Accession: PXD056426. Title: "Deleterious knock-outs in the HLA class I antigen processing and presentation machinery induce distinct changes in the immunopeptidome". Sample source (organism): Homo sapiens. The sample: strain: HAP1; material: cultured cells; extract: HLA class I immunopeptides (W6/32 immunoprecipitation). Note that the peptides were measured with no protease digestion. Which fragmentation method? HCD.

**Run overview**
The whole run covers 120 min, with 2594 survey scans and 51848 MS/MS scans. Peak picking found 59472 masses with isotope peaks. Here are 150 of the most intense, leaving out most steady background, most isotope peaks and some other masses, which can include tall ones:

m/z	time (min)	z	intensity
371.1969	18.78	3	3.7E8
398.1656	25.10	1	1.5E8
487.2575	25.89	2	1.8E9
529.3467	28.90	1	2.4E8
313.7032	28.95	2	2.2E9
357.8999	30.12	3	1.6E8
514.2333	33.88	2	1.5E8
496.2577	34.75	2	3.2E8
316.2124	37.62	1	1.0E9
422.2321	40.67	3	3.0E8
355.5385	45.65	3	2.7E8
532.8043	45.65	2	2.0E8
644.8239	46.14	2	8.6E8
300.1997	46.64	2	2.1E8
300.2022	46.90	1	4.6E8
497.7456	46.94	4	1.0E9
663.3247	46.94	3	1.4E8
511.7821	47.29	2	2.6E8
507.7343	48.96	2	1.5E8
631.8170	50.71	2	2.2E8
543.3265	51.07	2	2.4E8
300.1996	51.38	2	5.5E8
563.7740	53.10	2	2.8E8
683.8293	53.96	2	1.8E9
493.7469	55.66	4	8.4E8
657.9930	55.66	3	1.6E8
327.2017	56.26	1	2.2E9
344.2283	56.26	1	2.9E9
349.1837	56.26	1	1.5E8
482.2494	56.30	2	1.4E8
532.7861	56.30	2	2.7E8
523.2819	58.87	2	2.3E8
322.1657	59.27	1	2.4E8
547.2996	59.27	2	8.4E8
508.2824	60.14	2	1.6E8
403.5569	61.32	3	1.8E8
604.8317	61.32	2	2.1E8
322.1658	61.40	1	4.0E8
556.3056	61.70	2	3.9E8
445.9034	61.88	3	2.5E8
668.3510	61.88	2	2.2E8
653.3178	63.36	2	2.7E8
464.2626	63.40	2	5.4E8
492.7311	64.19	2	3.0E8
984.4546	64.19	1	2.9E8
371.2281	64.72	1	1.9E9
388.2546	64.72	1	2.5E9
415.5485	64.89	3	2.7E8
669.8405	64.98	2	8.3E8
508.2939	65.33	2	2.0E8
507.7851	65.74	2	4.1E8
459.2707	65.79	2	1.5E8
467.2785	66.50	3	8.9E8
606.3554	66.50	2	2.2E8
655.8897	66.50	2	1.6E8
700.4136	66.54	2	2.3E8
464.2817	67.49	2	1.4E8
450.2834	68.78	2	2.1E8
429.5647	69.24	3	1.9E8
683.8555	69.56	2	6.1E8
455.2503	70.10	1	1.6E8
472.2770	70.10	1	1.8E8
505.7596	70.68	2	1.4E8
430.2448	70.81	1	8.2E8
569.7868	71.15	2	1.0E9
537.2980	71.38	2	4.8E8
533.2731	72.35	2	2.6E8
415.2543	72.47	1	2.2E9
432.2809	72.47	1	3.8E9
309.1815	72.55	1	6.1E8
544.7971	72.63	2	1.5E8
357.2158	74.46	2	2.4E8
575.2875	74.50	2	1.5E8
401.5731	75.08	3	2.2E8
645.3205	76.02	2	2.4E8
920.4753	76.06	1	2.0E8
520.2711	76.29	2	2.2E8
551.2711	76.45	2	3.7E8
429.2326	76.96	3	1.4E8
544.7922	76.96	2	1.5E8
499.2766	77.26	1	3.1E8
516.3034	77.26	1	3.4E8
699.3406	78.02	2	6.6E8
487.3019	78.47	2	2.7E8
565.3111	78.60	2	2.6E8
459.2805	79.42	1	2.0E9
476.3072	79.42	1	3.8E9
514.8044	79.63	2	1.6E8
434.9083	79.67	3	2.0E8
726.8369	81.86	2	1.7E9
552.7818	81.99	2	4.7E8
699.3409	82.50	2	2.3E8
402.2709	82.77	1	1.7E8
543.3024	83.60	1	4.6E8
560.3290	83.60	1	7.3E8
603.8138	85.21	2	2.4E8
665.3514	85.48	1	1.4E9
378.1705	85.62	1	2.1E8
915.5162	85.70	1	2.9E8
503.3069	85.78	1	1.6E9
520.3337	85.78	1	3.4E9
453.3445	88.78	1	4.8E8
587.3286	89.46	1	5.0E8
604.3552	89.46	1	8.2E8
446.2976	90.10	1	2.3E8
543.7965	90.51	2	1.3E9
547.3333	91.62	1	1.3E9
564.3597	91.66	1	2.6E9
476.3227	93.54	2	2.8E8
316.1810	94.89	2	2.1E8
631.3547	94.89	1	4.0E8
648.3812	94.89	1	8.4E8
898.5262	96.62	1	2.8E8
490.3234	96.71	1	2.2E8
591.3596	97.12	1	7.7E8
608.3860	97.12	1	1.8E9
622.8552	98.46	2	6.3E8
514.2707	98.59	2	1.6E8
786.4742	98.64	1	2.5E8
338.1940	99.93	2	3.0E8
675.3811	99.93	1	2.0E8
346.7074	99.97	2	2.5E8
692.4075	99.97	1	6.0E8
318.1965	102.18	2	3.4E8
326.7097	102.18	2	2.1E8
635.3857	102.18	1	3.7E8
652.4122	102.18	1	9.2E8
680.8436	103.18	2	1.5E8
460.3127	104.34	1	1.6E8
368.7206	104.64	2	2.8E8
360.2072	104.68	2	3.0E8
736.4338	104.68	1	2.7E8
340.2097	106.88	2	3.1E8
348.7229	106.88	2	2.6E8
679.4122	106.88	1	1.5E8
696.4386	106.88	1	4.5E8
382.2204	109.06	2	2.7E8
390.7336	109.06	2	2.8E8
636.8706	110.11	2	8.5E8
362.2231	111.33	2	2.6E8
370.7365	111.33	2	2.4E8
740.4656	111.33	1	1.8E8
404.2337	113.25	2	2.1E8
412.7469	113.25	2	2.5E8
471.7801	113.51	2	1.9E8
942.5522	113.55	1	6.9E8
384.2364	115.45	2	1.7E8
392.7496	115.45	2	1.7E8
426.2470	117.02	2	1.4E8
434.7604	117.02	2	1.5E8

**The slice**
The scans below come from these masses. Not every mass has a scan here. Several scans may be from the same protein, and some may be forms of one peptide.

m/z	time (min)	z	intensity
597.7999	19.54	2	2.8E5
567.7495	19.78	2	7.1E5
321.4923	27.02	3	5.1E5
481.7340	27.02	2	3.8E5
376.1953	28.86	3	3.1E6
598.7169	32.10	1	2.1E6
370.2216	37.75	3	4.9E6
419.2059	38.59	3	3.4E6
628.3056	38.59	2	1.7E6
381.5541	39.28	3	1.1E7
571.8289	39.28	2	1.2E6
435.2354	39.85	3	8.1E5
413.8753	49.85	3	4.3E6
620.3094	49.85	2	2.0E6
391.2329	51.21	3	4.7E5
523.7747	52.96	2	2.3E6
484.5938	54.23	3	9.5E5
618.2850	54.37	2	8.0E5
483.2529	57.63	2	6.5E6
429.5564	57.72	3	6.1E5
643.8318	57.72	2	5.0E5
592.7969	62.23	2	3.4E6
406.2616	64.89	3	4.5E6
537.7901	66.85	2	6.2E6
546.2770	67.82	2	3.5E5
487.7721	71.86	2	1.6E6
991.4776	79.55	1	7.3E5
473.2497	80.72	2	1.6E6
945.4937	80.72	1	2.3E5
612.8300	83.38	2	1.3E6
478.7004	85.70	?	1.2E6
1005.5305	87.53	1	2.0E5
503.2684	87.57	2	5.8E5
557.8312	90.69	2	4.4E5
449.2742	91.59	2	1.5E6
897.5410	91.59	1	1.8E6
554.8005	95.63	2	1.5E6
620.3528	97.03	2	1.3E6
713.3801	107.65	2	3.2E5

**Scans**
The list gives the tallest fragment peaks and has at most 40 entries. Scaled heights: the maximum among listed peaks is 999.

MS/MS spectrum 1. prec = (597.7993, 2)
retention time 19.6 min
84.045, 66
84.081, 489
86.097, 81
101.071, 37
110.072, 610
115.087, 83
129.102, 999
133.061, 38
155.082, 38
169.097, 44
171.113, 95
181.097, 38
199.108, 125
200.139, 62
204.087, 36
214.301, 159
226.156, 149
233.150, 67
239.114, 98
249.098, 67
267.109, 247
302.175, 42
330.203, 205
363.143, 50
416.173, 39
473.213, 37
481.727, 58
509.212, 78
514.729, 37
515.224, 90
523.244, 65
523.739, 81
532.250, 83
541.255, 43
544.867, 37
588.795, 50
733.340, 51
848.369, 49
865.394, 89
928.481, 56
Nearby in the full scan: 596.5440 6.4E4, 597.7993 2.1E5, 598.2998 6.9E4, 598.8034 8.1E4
Peak identities:
110.072	imm H
84.081	imm K-NH3
267.109	b2
330.203	y3
199.108	internal PT
239.114	a2
171.113	internal PT-CO
865.394	b7
532.250	b9^2
523.739	b9-NH3^2
86.097	imm L/I
509.212	b4
233.150	y2
249.098	b2-H2O
84.045	imm E-H2O
523.244	b9-H2O^2
481.727	b8^2
928.481	y8
733.340	b6-H2O
588.795	prec-H2O^2
363.143	b3-H2O
848.369	b7-NH3
181.097	internal PT-H2O
101.071	imm Q
473.213	b8-NH3^2
Best hit: HENQKNNPTL, confident

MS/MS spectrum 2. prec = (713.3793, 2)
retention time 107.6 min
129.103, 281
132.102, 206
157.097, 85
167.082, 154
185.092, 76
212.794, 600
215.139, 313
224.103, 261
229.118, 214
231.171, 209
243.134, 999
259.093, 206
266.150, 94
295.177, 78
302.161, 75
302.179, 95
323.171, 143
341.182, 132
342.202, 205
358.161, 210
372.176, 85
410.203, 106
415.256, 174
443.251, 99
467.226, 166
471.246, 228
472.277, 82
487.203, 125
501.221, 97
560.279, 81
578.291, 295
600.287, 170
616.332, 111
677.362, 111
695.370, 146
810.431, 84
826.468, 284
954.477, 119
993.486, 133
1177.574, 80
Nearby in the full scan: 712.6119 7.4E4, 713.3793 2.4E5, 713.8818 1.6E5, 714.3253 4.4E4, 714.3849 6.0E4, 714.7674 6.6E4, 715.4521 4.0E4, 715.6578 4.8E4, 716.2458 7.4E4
Peak identities:
243.134	b2
215.139	a2
826.468	y9
471.246	b4
229.118	internal EV
358.161	internal EVE
231.171	y2
132.102	y1
259.093	internal EE
342.202	b3
415.256	y4
600.287	b5
167.082	internal PS-H2O
993.486	b10-H2O
341.182	internal GPSV
487.203	internal EVEE
954.477	b9
616.332	y7
443.251	a4
157.097	internal PS-CO
810.431	b7
472.277	y5
1177.574	b12-H2O
185.092	internal PS
Best hit: LEVEEPLGSGPSVL, confident

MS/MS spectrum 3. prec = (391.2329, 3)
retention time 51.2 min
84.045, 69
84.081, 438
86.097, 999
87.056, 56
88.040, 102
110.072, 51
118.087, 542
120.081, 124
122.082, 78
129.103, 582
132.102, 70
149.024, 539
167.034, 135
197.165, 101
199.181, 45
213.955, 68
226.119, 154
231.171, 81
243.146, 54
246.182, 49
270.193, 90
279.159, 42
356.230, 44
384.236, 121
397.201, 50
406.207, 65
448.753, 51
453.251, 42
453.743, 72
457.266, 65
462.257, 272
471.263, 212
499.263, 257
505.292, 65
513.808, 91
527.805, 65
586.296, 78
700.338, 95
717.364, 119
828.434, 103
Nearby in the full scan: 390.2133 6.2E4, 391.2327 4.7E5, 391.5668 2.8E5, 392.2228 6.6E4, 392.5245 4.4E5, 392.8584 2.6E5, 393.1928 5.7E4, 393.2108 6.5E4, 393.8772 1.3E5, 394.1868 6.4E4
Peak identities:
86.097	imm L/I
118.087	y1
84.081	imm K-NH3
462.257	b8-H2O^2
499.263	b4
471.263	b8^2
384.236	b3
828.434	b7
88.040	imm D
700.338	b6
270.193	b2
231.171	y2
586.296	b5
527.805	b9^2
406.207	b7-NH3^2
87.056	imm N
243.146	internal NK
356.230	internal NKI
Best hit: RLNDSNKILV, confident

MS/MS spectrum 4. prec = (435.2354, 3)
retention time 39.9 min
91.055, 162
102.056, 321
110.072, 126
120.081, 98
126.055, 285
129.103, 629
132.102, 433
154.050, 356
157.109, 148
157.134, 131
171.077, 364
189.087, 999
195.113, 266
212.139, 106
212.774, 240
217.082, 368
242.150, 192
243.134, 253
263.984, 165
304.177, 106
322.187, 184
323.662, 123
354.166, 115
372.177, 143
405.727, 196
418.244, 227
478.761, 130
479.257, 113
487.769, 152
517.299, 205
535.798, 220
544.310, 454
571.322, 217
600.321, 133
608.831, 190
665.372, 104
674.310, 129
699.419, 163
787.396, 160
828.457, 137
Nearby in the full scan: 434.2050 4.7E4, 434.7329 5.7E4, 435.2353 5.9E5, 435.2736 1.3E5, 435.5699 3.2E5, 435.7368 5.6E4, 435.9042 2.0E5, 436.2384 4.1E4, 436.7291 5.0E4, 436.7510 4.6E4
Peak identities:
189.087	a2
544.310	y9^2
132.102	y1
217.082	b2
102.056	imm E
243.134	y2-NH3
535.798	y9-NH3^2
517.299	y4
242.150	y2-H2O
608.831	y10^2
787.396	b7
372.177	y3-NH3
600.321	y10-NH3^2
674.310	b6
Best hit: SEERTAIKEQL, confident

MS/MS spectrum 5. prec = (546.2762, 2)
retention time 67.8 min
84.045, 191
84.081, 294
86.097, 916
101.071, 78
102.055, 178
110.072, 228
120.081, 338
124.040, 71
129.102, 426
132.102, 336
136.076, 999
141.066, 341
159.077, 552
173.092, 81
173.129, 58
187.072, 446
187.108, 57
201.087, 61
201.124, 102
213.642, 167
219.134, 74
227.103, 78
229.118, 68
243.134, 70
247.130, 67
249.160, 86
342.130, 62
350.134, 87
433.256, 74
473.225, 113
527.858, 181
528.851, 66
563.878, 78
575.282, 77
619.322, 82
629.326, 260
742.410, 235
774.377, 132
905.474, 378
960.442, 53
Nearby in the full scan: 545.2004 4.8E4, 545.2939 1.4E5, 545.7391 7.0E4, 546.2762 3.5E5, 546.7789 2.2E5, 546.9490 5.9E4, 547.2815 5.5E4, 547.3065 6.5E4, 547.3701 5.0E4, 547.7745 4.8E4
Peak identities:
136.076	imm Y
86.097	imm L/I
159.077	a2
187.072	b2
905.474	y7
132.102	y1
629.326	y5
742.410	y6
84.045	imm E-H2O
102.055	imm E
473.225	y4
350.134	b3
619.322	b5
227.103	internal PE
433.256	internal YLR
229.118	y2-H2O
247.130	y2
342.130	internal PED
960.442	b8
Best hit: GEYLRPEDL, confident

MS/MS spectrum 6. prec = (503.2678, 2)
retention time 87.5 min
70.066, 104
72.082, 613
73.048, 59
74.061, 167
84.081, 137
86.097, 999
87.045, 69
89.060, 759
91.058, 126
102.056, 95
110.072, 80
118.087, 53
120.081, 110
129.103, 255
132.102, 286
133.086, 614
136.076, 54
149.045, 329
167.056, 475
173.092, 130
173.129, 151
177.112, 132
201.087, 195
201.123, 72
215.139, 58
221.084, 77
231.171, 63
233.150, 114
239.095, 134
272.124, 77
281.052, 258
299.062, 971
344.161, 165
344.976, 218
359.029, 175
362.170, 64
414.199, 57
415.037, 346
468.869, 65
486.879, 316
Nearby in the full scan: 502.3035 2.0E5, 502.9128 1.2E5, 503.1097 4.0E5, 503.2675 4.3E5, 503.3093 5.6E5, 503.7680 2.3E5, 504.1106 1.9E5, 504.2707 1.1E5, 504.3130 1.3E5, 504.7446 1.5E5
Peak identities:
86.097	imm L/I
72.082	imm V
132.102	y1
201.087	b2
74.061	imm T
344.161	internal PYT-H2O
173.092	a2
70.066	imm P
102.056	imm E
272.124	b3
362.170	internal PYT
231.171	y2
414.199	b5
136.076	imm Y
Best hit: AEAAAPYTVL, confident

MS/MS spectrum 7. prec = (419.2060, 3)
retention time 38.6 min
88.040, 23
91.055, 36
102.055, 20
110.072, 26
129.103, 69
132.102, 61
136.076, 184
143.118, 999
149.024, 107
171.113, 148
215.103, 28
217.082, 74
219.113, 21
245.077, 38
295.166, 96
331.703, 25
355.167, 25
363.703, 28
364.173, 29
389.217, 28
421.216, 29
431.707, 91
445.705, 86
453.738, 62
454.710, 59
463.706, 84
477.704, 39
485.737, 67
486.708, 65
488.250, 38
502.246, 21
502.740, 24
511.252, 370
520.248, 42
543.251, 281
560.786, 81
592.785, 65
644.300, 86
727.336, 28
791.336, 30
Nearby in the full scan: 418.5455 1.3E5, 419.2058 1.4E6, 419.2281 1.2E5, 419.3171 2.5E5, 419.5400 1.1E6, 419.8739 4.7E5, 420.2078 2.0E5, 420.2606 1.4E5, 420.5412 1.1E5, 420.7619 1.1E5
Peak identities:
143.118	a2
511.252	y8-CH4SO^2
543.251	y8^2
136.076	imm Y
171.113	b2
295.166	y2
560.786	y9-CH4SO^2
217.082	internal DE-CO
485.737	y7^2
592.785	y9^2
453.738	y7-CH4SO^2
132.102	y1
245.077	internal DE
421.216	y6^2
215.103	internal VD
389.217	y6-CH4SO^2
363.703	y5^2
331.703	y5-CH4SO^2
88.040	imm D
102.055	imm E
Best hit: AVDEDRKM(ox)YL, confident

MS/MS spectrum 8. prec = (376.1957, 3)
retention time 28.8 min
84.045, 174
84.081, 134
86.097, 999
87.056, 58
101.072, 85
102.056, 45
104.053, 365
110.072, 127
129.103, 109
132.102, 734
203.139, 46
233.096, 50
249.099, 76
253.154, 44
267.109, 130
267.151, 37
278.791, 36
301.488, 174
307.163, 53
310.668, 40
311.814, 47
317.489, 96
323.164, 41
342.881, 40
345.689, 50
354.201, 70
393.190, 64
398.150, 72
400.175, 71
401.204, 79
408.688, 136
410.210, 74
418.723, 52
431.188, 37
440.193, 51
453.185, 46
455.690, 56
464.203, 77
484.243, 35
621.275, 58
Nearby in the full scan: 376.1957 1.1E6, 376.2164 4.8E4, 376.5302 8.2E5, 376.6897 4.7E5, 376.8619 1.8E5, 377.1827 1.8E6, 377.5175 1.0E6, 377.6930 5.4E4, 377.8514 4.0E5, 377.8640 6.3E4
Peak identities:
86.097	imm L/I
132.102	y1
104.053	imm M
84.045	imm E-H2O
84.081	imm K-NH3
267.109	internal EH
110.072	imm H
101.072	imm Q
249.099	internal EH-H2O
398.150	b3
87.056	imm N
440.193	b8-NH3^2
233.096	a2
102.056	imm E
Best hit: MEHAGKNQVL, possible

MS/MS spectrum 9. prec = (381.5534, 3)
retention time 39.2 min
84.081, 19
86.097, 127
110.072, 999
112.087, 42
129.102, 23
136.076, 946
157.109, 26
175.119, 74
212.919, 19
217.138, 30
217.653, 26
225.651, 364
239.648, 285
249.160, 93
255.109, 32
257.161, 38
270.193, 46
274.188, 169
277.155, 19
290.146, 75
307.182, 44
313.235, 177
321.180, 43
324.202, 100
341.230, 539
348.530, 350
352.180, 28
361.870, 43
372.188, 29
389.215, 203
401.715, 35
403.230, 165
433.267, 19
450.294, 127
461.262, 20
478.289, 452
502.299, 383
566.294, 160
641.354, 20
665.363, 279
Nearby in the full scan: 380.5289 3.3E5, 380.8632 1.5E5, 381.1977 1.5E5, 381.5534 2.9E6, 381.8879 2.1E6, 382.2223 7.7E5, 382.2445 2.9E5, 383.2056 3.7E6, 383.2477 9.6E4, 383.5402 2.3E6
Peak identities:
110.072	imm H
136.076	imm Y
341.230	b3
478.289	b4
502.299	y4
239.648	b4^2
665.363	y5
389.215	y3
313.235	a3
274.188	y2
450.294	a4
86.097	imm L/I
324.202	b3-NH3
249.160	internal YI-CO
270.193	b2
321.180	b5^2
112.087	imm R-NH3
257.161	y2-NH3
401.715	y6^2
372.188	y3-NH3
461.262	b4-NH3
641.354	b5
277.155	internal YI
Best hit: RLAHYIDRV, confident

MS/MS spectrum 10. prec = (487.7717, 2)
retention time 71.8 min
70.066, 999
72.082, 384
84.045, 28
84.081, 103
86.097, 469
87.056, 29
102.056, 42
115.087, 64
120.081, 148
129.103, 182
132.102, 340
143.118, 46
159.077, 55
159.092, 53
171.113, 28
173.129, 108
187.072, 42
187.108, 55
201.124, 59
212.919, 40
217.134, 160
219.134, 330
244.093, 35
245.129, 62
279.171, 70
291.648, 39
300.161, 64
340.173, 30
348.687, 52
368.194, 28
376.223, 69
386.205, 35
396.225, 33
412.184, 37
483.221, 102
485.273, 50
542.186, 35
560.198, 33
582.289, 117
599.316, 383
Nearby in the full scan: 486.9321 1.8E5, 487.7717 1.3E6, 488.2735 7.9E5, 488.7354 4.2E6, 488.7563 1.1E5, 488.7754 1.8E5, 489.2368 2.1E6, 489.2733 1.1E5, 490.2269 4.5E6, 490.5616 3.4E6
Peak identities:
70.066	imm P
86.097	imm L/I
72.082	imm V
599.316	b6
132.102	y1
217.134	internal PF-CO
120.081	imm F
582.289	b6-NH3
84.081	imm K-NH3
279.171	y2
376.223	y3
300.161	b6^2
245.129	internal PF
159.077	a2
348.687	b7^2
485.273	b5
143.118	internal AV-CO
187.072	b2
102.056	imm E
291.648	b6-NH3^2
386.205	b4
340.173	b7-NH3^2
87.056	imm N
368.194	b4-H2O
171.113	internal AV
84.045	imm E-H2O
Best hit: GEKAVNPFL, confident

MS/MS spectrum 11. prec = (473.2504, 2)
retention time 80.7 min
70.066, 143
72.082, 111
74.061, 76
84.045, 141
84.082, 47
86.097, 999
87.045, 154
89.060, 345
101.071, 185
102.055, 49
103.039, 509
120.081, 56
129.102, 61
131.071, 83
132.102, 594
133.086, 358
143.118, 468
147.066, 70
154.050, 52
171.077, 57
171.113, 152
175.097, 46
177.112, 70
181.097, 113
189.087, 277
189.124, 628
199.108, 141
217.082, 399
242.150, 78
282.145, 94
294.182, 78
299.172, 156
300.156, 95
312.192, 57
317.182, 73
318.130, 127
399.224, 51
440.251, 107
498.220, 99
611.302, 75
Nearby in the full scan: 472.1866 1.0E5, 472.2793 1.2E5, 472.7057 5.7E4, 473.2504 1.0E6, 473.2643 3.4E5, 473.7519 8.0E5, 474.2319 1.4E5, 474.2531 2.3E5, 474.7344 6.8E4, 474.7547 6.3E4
Peak identities:
86.097	imm L/I
189.124	y2
132.102	y1
217.082	b2
189.087	a2
101.071	imm Q
299.172	y3-H2O
171.113	y2-H2O
70.066	imm P
84.045	imm E-H2O
199.108	internal TP
318.130	b3
181.097	internal TP-H2O
440.251	internal PTLQ
498.220	b5-H2O
300.156	y3-NH3
294.182	internal PTL-H2O
242.150	internal LQ
74.061	imm T
611.302	b6-H2O
317.182	y3
312.192	internal PTL
102.055	imm E
Best hit: SETPTLQGL, confident

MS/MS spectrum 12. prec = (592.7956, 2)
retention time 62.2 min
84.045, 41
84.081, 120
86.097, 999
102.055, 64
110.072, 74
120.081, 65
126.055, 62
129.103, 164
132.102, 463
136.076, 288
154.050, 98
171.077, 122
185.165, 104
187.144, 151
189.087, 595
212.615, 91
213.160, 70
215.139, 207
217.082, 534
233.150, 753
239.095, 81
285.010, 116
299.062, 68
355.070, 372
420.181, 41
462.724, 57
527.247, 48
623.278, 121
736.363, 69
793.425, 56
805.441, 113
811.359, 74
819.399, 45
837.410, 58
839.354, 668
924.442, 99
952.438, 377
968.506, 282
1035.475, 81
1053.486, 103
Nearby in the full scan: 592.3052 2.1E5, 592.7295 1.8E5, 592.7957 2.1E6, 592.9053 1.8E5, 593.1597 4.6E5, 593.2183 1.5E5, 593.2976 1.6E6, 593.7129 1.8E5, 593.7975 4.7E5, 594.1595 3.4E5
Peak identities:
86.097	imm L/I
233.150	y2
839.354	b7
189.087	a2
217.082	b2
132.102	y1
952.438	b8
136.076	imm Y
968.506	y8
215.139	y2-H2O
623.278	b5
805.441	y7
1053.486	b9
924.442	a8
1035.475	b9-H2O
811.359	a7
102.055	imm E
527.247	b9^2
84.045	imm E-H2O
420.181	b7^2
Best hit: SEYSRSEITL, confident

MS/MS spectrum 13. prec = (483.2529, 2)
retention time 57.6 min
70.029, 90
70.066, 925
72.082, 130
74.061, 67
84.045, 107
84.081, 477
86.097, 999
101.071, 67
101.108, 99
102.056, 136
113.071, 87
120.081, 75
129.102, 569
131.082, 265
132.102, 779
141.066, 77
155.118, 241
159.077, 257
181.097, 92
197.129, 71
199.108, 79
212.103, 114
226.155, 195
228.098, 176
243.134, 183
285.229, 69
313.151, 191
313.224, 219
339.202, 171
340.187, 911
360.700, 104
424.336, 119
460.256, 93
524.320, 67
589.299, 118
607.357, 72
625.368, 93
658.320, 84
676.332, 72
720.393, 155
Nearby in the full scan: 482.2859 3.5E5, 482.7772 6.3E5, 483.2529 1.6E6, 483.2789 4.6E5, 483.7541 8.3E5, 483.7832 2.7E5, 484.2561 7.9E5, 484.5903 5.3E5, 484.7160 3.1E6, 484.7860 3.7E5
Peak identities:
86.097	imm L/I
70.066	imm P
132.102	y1
84.081	imm K-NH3
131.082	a2
159.077	b2
226.155	internal PK
243.134	y2-H2O
228.098	b3-H2O
720.393	y6
102.056	imm E
589.299	internal PKFSE
84.045	imm E-H2O
360.700	y6^2
101.108	imm K
460.256	internal SPKF
141.066	b2-H2O
120.081	imm F
Best hit: ASSPKFSEL, likely

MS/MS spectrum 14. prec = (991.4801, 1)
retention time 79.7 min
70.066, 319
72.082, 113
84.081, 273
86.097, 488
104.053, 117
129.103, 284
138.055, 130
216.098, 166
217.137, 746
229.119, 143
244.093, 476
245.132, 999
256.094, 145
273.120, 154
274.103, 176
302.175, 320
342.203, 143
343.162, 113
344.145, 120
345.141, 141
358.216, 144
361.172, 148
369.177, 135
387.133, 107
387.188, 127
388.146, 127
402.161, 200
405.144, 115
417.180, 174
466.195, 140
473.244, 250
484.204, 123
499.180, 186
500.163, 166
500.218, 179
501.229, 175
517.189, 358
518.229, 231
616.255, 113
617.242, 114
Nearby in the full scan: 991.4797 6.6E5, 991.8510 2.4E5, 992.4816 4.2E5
Peak identities:
245.132	b2
217.137	a2
86.097	imm L/I
473.244	b4
402.161	internal GTNE
274.103	internal DGT
501.229	y5-H2O
273.120	internal GTN
361.172	y3
256.094	internal DGT-H2O
358.216	b3
342.203	internal LID
229.119	y2-H2O
345.141	internal TNE
387.188	internal IDGT
388.146	internal DGTN
104.053	imm M
617.242	y6-NH3
72.082	imm V
616.255	y6-H2O
343.162	y3-H2O
Best hit: MLIDGTNEV, confident

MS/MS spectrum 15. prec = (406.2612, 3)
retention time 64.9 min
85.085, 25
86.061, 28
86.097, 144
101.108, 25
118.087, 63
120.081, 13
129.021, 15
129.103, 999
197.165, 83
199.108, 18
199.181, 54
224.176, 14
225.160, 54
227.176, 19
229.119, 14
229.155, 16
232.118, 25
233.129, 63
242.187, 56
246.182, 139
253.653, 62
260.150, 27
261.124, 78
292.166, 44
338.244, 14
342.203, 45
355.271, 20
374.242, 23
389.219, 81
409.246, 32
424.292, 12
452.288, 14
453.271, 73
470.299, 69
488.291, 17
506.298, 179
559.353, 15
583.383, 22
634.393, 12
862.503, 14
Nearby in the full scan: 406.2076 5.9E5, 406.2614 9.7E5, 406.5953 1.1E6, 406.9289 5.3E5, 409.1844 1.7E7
Peak identities:
506.298	y4
86.097	imm L/I
246.182	y2
389.219	internal KPY
453.271	b4-NH3
470.299	b4
118.087	y1
253.653	y4^2
242.187	b2
225.160	b2-NH3
342.203	internal LLD
409.246	y3
101.108	a1
374.242	y6^2
583.383	b5
355.271	b3
488.291	y4-H2O
229.155	y2-NH3
338.244	b3-NH3
452.288	b4-H2O
862.503	y7
224.176	b2-H2O
634.393	y5
Best hit: KLLDLKPYKV, confident

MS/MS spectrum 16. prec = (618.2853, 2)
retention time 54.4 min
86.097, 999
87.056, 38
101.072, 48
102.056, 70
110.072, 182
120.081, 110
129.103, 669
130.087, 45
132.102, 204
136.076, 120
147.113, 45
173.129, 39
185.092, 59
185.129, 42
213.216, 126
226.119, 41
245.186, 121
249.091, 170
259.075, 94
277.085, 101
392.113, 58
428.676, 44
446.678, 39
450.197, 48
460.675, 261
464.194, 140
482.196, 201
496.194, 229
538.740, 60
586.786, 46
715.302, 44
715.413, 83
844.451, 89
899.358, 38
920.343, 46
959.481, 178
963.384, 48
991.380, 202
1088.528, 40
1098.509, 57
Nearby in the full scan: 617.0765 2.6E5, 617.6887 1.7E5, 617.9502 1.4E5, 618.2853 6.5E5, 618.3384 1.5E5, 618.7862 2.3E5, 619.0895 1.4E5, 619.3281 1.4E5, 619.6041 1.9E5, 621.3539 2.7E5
Peak identities:
86.097	imm L/I
460.675	b7^2
496.194	b8^2
132.102	y1
991.380	b8
959.481	y8
249.091	a2
245.186	y2
277.085	b2
259.075	b2-H2O
844.451	y7
715.413	y6
102.056	imm E
392.113	b3
963.384	a8
920.343	b7
185.129	internal AL
1088.528	y9
87.056	imm N
Best hit: M(ox)EDEERNALL, confident

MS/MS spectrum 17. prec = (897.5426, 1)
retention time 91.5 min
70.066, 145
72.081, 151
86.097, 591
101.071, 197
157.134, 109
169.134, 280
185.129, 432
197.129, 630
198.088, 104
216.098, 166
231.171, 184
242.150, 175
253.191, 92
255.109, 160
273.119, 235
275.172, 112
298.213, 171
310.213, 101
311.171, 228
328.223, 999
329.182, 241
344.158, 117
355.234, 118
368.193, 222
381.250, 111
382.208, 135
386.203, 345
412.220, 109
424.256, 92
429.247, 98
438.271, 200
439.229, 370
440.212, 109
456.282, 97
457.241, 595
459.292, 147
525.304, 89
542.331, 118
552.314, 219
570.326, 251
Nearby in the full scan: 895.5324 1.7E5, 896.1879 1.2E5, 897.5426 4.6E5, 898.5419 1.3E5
Peak identities:
328.223	y3
197.129	internal PV
86.097	imm L/I
185.129	b2
386.203	internal IGSQ
169.134	internal PV-CO
570.326	b6
329.182	internal AIGS
273.119	internal GSQ
552.314	b6-H2O
438.271	y4-H2O
101.071	imm Q
231.171	y2
242.150	internal AIG
298.213	b3
216.098	internal SQ
255.109	internal GSQ-H2O
72.081	imm V
70.066	imm P
542.331	a6
355.234	b4
157.134	a2
412.220	internal SQPV
198.088	internal SQ-H2O
310.213	y3-H2O
456.282	y4
424.256	b5-H2O
525.304	y5-H2O
Best hit: IAIGSQPVL, probable

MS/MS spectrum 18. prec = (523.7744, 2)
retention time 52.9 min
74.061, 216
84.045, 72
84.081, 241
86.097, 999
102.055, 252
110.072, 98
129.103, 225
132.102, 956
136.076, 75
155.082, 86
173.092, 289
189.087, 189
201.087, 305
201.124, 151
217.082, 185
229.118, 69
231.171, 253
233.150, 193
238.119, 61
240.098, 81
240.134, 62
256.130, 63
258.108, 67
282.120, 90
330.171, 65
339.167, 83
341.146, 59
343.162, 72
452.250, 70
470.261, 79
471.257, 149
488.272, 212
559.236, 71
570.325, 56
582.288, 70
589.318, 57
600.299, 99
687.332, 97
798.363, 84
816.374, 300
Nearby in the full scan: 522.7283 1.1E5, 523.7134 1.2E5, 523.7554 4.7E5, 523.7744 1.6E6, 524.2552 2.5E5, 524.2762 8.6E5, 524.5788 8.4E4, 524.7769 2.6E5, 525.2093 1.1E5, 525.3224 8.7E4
Peak identities:
86.097	imm L/I
132.102	y1
816.374	b8
231.171	y2
102.055	imm E
84.081	imm K-NH3
189.087	a2
217.082	b2
201.124	internal VE-CO
687.332	b7
798.363	b8-H2O
343.162	internal GGVE
84.045	imm E-H2O
229.118	internal VE
Best hit: SEEKGGVEVL, probable; alternatively TSGVGIDGEVL, unlikely

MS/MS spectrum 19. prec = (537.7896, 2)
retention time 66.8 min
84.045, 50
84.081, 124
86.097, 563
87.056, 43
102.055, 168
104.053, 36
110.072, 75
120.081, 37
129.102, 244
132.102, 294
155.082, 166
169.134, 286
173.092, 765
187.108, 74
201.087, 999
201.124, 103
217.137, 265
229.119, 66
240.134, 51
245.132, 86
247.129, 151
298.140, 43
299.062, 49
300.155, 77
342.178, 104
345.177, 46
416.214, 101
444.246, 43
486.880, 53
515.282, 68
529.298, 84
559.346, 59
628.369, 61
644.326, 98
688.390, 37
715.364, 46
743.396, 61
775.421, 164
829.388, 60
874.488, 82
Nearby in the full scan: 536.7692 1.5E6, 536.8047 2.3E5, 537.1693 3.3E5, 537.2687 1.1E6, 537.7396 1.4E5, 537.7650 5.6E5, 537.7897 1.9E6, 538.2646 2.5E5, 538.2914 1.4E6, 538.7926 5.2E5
Peak identities:
201.087	b2
173.092	a2
86.097	imm L/I
132.102	y1
102.055	imm E
775.421	y7
247.129	y2
84.081	imm K-NH3
416.214	internal SEKA
644.326	b6
874.488	y8
300.155	b3
187.108	internal VS
229.119	y2-H2O
559.346	y5
84.045	imm E-H2O
345.177	internal SEK
715.364	b7
444.246	internal VSEK
688.390	y6
Best hit: AEVSEKALDL, confident

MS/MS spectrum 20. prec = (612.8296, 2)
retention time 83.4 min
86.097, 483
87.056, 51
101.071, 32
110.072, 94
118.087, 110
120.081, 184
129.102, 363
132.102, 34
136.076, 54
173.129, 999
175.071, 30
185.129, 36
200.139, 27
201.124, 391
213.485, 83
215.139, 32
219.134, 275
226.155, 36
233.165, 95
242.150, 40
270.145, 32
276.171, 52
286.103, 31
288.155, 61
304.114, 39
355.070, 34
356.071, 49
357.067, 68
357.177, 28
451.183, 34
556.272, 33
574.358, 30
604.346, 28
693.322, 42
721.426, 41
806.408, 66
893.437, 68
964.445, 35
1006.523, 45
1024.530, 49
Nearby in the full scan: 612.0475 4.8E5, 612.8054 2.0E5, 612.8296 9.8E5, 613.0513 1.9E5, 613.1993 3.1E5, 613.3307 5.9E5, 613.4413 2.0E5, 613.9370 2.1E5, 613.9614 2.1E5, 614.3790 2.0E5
Peak identities:
173.129	a2
86.097	imm L/I
201.124	b2
219.134	y2
120.081	imm F
118.087	y1
893.437	b8
288.155	b3
276.171	internal FK
87.056	imm N
1024.530	y9
1006.523	b9
721.426	y6
304.114	internal SSE
451.183	internal SSEF
270.145	b3-H2O
215.139	internal IT
286.103	internal SSE-H2O
175.071	internal SS
574.358	y5
357.177	b4-H2O
Best hit: SLSSEFKNITV, confident

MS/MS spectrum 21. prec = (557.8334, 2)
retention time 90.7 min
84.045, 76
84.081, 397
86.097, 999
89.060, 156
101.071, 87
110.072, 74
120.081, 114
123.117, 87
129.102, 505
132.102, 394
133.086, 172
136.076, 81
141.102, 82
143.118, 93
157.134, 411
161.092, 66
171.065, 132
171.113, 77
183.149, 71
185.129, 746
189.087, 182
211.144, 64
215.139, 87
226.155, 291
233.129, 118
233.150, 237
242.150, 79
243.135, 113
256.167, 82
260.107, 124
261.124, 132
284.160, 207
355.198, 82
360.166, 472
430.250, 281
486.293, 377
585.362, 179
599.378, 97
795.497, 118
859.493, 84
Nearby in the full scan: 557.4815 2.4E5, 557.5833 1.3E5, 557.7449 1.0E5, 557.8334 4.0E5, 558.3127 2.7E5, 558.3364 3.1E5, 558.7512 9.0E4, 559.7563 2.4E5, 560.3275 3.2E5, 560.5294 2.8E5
Peak identities:
86.097	imm L/I
185.129	b2
157.134	a2
84.081	imm K-NH3
132.102	y1
486.293	y4
226.155	internal PK
430.250	y7^2
261.124	internal PY
233.129	internal PY-CO
243.135	y2-H2O
599.378	y5
859.493	y7
355.198	internal PKE
256.167	b3
136.076	imm Y
84.045	imm E-H2O
183.149	internal LP-CO
211.144	internal LP
Best hit: ALAPYLPKEI, probable

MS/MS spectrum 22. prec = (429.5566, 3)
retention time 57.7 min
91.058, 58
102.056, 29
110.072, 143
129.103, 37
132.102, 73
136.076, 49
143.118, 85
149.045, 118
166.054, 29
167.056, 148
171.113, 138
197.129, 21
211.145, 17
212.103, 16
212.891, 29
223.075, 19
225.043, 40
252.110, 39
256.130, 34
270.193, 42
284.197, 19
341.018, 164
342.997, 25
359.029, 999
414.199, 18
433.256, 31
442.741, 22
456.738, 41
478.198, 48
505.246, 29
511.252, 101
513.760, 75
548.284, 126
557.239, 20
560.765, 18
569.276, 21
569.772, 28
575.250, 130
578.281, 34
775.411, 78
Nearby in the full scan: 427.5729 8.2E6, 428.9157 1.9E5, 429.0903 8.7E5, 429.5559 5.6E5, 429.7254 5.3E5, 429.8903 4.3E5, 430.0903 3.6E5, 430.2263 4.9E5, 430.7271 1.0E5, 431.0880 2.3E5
Peak identities:
110.072	imm H
548.284	b4
775.411	b6
513.760	b8^2
132.102	y1
136.076	imm Y
270.193	b2
456.738	b7^2
578.281	b9^2
433.256	b3
102.056	imm E
505.246	b8-NH3^2
569.772	b9-NH3^2
569.276	b9-H2O^2
Best hit: RLYDLNHNEI, confident

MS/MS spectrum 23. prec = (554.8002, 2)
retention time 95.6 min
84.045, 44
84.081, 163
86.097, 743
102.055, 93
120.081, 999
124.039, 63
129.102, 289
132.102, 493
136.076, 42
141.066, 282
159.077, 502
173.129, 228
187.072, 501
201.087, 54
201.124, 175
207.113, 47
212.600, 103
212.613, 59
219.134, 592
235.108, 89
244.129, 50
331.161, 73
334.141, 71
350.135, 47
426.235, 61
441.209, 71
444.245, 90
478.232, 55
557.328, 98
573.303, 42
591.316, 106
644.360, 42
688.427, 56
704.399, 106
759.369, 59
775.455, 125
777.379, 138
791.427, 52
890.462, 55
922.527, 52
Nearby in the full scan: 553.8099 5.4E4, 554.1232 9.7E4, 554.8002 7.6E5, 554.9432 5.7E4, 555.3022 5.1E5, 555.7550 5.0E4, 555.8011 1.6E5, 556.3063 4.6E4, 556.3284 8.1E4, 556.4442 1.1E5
Peak identities:
120.081	imm F
86.097	imm L/I
219.134	y2
159.077	a2
187.072	b2
132.102	y1
201.124	y2-H2O
84.081	imm K-NH3
777.379	b7
775.455	y7
102.055	imm E
444.245	internal SDKL
235.108	internal FS
331.161	internal SDK
334.141	b3
759.369	b7-H2O
688.427	y6
890.462	b8
478.232	internal FSDK
922.527	y8
244.129	internal DK
207.113	internal FS-CO
350.135	internal FSD
84.045	imm E-H2O
Best hit: GEFSDKLLSL, confident

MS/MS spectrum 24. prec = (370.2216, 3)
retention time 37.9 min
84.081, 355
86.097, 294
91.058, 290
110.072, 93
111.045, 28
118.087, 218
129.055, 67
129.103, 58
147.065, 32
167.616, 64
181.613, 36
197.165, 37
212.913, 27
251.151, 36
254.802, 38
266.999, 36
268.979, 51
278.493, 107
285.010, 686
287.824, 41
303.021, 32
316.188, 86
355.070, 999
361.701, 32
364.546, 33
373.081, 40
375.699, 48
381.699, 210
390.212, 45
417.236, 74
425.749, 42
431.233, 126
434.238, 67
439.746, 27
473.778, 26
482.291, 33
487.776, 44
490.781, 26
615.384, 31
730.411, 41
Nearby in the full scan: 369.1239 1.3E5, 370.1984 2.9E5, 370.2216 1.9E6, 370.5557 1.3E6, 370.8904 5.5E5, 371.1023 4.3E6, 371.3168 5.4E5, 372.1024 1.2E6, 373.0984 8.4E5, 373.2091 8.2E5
Peak identities:
84.081	imm K-NH3
86.097	imm L/I
118.087	y1
381.699	b6-NH3^2
431.233	b7-NH3^2
110.072	imm H
434.238	y7^2
390.212	b6^2
487.776	b8-NH3^2
730.411	y6
181.613	b3-NH3^2
364.546	prec-NH3^3
615.384	y5
439.746	b7^2
490.781	y8^2
Best hit: KLHDERVLV, confident

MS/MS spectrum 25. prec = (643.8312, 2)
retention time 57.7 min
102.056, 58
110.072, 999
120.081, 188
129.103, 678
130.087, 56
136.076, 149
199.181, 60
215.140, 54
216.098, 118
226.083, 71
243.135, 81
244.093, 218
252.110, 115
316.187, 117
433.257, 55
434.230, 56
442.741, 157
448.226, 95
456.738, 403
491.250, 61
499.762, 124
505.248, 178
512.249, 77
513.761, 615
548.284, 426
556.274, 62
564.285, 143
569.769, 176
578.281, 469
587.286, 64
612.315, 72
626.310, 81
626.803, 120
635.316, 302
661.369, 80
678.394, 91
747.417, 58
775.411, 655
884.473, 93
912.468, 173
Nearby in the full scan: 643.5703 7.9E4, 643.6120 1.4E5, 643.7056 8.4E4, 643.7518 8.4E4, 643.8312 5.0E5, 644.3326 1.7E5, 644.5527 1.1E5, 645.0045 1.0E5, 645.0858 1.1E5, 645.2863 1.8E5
Same neutral mass as scan 22, in a different charge state and at about the same time. Recurring here: that scan's b3, b4, b6, b7^2, b8^2 and b9^2.
Peak identities:
110.072	imm H
775.411	b6
513.761	b8^2
578.281	b9^2
548.284	b4
456.738	b7^2
635.316	prec-NH3^2
244.093	internal NE
505.248	b8-NH3^2
569.769	b9-NH3^2
912.468	b7
136.076	imm Y
216.098	internal NE-CO
252.110	internal NH
448.226	b7-NH3^2
884.473	a7
243.135	y2-H2O
661.369	b5
512.249	y4
226.083	internal NE-H2O
747.417	a6
102.056	imm E
433.257	b3
Best hit: RLYDLNHNEI, confident

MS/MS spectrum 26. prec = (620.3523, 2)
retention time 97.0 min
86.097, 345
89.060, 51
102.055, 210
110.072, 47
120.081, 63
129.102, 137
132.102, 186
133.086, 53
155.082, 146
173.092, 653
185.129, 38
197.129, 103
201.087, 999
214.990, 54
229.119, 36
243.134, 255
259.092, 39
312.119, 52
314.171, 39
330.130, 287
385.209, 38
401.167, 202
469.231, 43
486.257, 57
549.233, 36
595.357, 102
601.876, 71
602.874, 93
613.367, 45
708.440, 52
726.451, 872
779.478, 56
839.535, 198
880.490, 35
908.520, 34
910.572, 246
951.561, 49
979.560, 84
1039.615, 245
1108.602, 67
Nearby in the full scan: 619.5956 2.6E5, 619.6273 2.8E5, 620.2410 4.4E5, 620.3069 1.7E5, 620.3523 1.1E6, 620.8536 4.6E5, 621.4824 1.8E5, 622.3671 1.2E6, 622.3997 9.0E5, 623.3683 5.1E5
Peak identities:
201.087	b2
726.451	y6
173.092	a2
86.097	imm L/I
330.130	b3
243.134	y2-H2O
910.572	y8
1039.615	y9
102.055	imm E
401.167	b4
839.535	y7
132.102	y1
595.357	internal PRIVE
979.560	b9
1108.602	b10
312.119	b3-H2O
708.440	y6-H2O
951.561	a9
314.171	internal EAL
259.092	internal EE
185.129	internal AL
229.119	internal VE
880.490	b8
Best hit: AEEALPRIVEL, confident

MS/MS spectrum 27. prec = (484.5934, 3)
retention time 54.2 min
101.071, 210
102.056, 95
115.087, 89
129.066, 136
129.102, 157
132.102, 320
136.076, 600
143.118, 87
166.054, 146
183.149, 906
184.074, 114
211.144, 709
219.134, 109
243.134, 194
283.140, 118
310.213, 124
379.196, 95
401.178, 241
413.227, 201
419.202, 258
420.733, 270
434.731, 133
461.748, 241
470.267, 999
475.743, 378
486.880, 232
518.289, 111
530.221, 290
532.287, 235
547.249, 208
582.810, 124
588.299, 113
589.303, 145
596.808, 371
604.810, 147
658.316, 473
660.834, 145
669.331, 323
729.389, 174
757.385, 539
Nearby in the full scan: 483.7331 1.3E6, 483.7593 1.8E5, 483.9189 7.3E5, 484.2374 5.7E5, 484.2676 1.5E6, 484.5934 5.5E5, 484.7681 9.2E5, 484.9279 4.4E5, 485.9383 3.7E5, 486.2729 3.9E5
Peak identities:
475.743	b7^2
596.808	b9^2
132.102	y1
419.202	b6^2
532.287	b8^2
101.071	imm Q
243.134	y2-NH3
660.834	b10^2
588.299	b9-NH3^2
102.056	imm E
Best hit: REREEHLLEQL, confident

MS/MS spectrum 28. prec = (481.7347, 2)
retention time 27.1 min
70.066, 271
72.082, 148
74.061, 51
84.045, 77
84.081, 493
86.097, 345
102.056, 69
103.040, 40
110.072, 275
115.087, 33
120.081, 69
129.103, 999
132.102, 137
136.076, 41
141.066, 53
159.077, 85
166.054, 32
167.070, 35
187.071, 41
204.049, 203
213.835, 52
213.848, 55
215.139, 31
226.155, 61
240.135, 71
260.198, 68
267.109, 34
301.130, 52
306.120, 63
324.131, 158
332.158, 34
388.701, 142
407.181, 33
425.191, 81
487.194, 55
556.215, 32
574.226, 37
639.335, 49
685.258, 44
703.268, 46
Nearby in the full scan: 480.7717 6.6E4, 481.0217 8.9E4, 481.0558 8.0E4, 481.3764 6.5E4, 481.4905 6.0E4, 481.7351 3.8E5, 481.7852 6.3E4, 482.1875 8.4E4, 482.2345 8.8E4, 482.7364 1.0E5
Peak identities:
84.081	imm K-NH3
86.097	imm L/I
110.072	imm H
324.131	b3
388.701	y6^2
132.102	y1
159.077	a2
84.045	imm E-H2O
102.056	imm E
260.198	y2
306.120	b3-H2O
487.194	b4
639.335	y5
703.268	b6
685.258	b6-H2O
187.071	b2
136.076	imm Y
574.226	b5
407.181	b7-H2O^2
556.215	b5-H2O
Best hit: GEHYSEKL, confident

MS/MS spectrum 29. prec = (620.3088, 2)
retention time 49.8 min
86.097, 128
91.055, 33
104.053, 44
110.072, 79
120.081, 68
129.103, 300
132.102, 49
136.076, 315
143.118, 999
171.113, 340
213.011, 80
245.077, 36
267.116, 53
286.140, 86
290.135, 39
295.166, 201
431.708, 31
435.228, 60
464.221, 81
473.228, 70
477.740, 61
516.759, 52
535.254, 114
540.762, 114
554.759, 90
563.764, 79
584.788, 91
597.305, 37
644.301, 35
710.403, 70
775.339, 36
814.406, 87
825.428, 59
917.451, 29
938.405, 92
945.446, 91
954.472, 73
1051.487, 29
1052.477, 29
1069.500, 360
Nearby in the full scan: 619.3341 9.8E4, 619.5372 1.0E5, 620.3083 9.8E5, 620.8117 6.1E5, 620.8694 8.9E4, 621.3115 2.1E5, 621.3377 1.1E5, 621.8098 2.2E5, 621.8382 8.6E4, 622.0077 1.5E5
Relative to scan 7, this peptide measures about 15.99 Da lighter. Recurring here: scan 7's b2, y1 and y2. Shifted by that mass, divided by the ion's charge: that scan's y7^2 to 477.740, y8^2 to 535.254, y9^2 to 584.788.
Peak identities:
143.118	a2
1069.500	y8
171.113	b2
136.076	imm Y
295.166	y2
86.097	imm L/I
535.254	y8^2
584.788	y9^2
945.446	b8
554.759	b9^2
814.406	b7
286.140	b3
464.221	b8-H2O^2
954.472	y7
473.228	b8^2
710.403	y5
477.740	y7^2
825.428	y6
132.102	y1
104.053	imm M
245.077	internal DE
917.451	a8
1052.477	y8-NH3
1051.487	y8-H2O
Best hit: AVDEDRKMYL, confident

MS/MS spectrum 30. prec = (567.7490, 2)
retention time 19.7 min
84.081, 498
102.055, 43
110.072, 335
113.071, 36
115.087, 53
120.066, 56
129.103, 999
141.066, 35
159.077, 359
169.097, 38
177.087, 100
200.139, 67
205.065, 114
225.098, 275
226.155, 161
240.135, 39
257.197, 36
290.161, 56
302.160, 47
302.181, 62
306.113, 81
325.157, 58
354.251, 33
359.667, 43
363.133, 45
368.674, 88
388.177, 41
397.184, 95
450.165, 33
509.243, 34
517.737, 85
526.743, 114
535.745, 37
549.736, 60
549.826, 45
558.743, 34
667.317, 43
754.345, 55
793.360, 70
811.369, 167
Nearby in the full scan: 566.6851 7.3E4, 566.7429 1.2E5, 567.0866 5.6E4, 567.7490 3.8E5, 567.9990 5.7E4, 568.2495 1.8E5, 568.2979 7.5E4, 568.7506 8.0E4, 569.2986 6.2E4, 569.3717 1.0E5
Peak identities:
159.077	y2-H2O
110.072	imm H
225.098	b2
811.369	b10
205.065	internal GM(ox)
177.087	y2
397.184	b10-H2O^2
368.674	b9-H2O^2
306.113	y3-H2O
793.360	b10-H2O
325.157	b8-H2O^2
120.066	y1
754.345	b9
363.133	y4-H2O
102.055	y1-H2O
667.317	b8
535.745	prec-CH4SO^2
509.243	b6
558.743	prec-H2O^2
450.165	y5-H2O
Best hit: HSLGGGTGSGM(ox)GT, confident

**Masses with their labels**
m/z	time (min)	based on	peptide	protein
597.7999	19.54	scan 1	HENQKNNPTL	DMTF1
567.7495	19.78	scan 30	HSLGGGTGSGM(ox)GT	TUBB4B (or a close relative)
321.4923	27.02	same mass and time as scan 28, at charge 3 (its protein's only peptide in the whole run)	GEHYSEKL	NEK6 (rests on one peptide)
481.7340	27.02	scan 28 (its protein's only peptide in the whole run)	GEHYSEKL	NEK6 (rests on one peptide)
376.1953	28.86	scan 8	MEHAGKNQVL (uncertain)	SNRNP200, if the peptide is right
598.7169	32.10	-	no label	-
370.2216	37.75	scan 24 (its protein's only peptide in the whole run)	KLHDERVLV	TRAPPC4 (rests on one peptide)
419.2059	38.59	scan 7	AVDEDRKM(ox)YL	CUL2
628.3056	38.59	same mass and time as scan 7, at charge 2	AVDEDRKM(ox)YL	CUL2
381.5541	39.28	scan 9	RLAHYIDRV	LMNB2
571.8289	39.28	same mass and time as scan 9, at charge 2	RLAHYIDRV	LMNB2
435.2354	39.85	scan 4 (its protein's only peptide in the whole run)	SEERTAIKEQL	USO1 (rests on one peptide)
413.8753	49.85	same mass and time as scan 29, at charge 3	AVDEDRKMYL	CUL2
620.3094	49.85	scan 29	AVDEDRKMYL	CUL2
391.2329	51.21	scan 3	RLNDSNKILV	CKAP5
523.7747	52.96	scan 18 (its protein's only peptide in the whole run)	SEEKGGVEVL	METTL16 (rests on one peptide)
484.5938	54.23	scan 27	REREEHLLEQL	TRIM26
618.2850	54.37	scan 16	M(ox)EDEERNALL	SNRNP200
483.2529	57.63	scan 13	ASSPKFSEL (uncertain)	CKAP5, if the peptide is right
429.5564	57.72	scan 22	RLYDLNHNEI	SNRNP200
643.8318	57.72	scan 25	RLYDLNHNEI	SNRNP200
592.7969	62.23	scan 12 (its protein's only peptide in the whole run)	SEYSRSEITL	RPAP2 (rests on one peptide)
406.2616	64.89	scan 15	KLLDLKPYKV	RNGTT
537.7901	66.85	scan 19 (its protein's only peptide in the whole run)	AEVSEKALDL	CHEK2 (rests on one peptide)
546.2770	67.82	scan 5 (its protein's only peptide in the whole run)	GEYLRPEDL	ANK2 (rests on one peptide)
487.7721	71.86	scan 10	GEKAVNPFL	CKAP5
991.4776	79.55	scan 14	MLIDGTNEV	RNGTT
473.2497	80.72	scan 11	SETPTLQGL	ABCC4
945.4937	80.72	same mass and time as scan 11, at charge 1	SETPTLQGL	ABCC4
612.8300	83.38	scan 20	SLSSEFKNITV	SNRNP200
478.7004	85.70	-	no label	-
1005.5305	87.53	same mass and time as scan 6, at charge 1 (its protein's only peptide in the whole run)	AEAAAPYTVL	LTBP4 (rests on one peptide)
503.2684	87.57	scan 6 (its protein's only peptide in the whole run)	AEAAAPYTVL	LTBP4 (rests on one peptide)
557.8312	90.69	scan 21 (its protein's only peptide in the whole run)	ALAPYLPKEI	RELCH (rests on one peptide)
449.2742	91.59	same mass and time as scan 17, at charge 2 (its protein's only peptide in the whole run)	IAIGSQPVL	ERLEC1 (rests on one peptide)
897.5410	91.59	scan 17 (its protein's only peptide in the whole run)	IAIGSQPVL	ERLEC1 (rests on one peptide)
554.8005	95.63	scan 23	GEFSDKLLSL	TRIM26
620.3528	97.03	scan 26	AEEALPRIVEL	GPD2
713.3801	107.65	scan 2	LEVEEPLGSGPSVL	LMNB2

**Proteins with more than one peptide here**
- Scans 2 and 9: 2 peptides of Lamin-B2 (LMNB2, Q03252). These scans cover residues 56-64 and 439-452 of its 620 residues.
- Scans 3 and 10: 2 peptides of Cytoskeleton-associated protein 5 (CKAP5, Q14008). These scans cover residues 471-479 and 908-917 of its 2032 residues. Scan 13 may belong here too.
- Scans 14 and 15: 2 peptides of mRNA-capping enzyme (RNGTT, O60942). These scans cover residues 282-291 and 302-310 of its 597 residues.
- Scans 16, 20, 22 and 25: 3 peptides of U5 small nuclear ribonucleoprotein 200 kDa helicase (SNRNP200, O75643). These scans cover residues 1019-1029, 1152-1161 and 1988-1997 of its 2136 residues. Scan 8 may belong here too.
- Scans 23 and 27: 2 peptides of Tripartite motif-containing protein 26 (TRIM26, Q12899). These scans cover residues 200-210 and 284-293 of its 539 residues.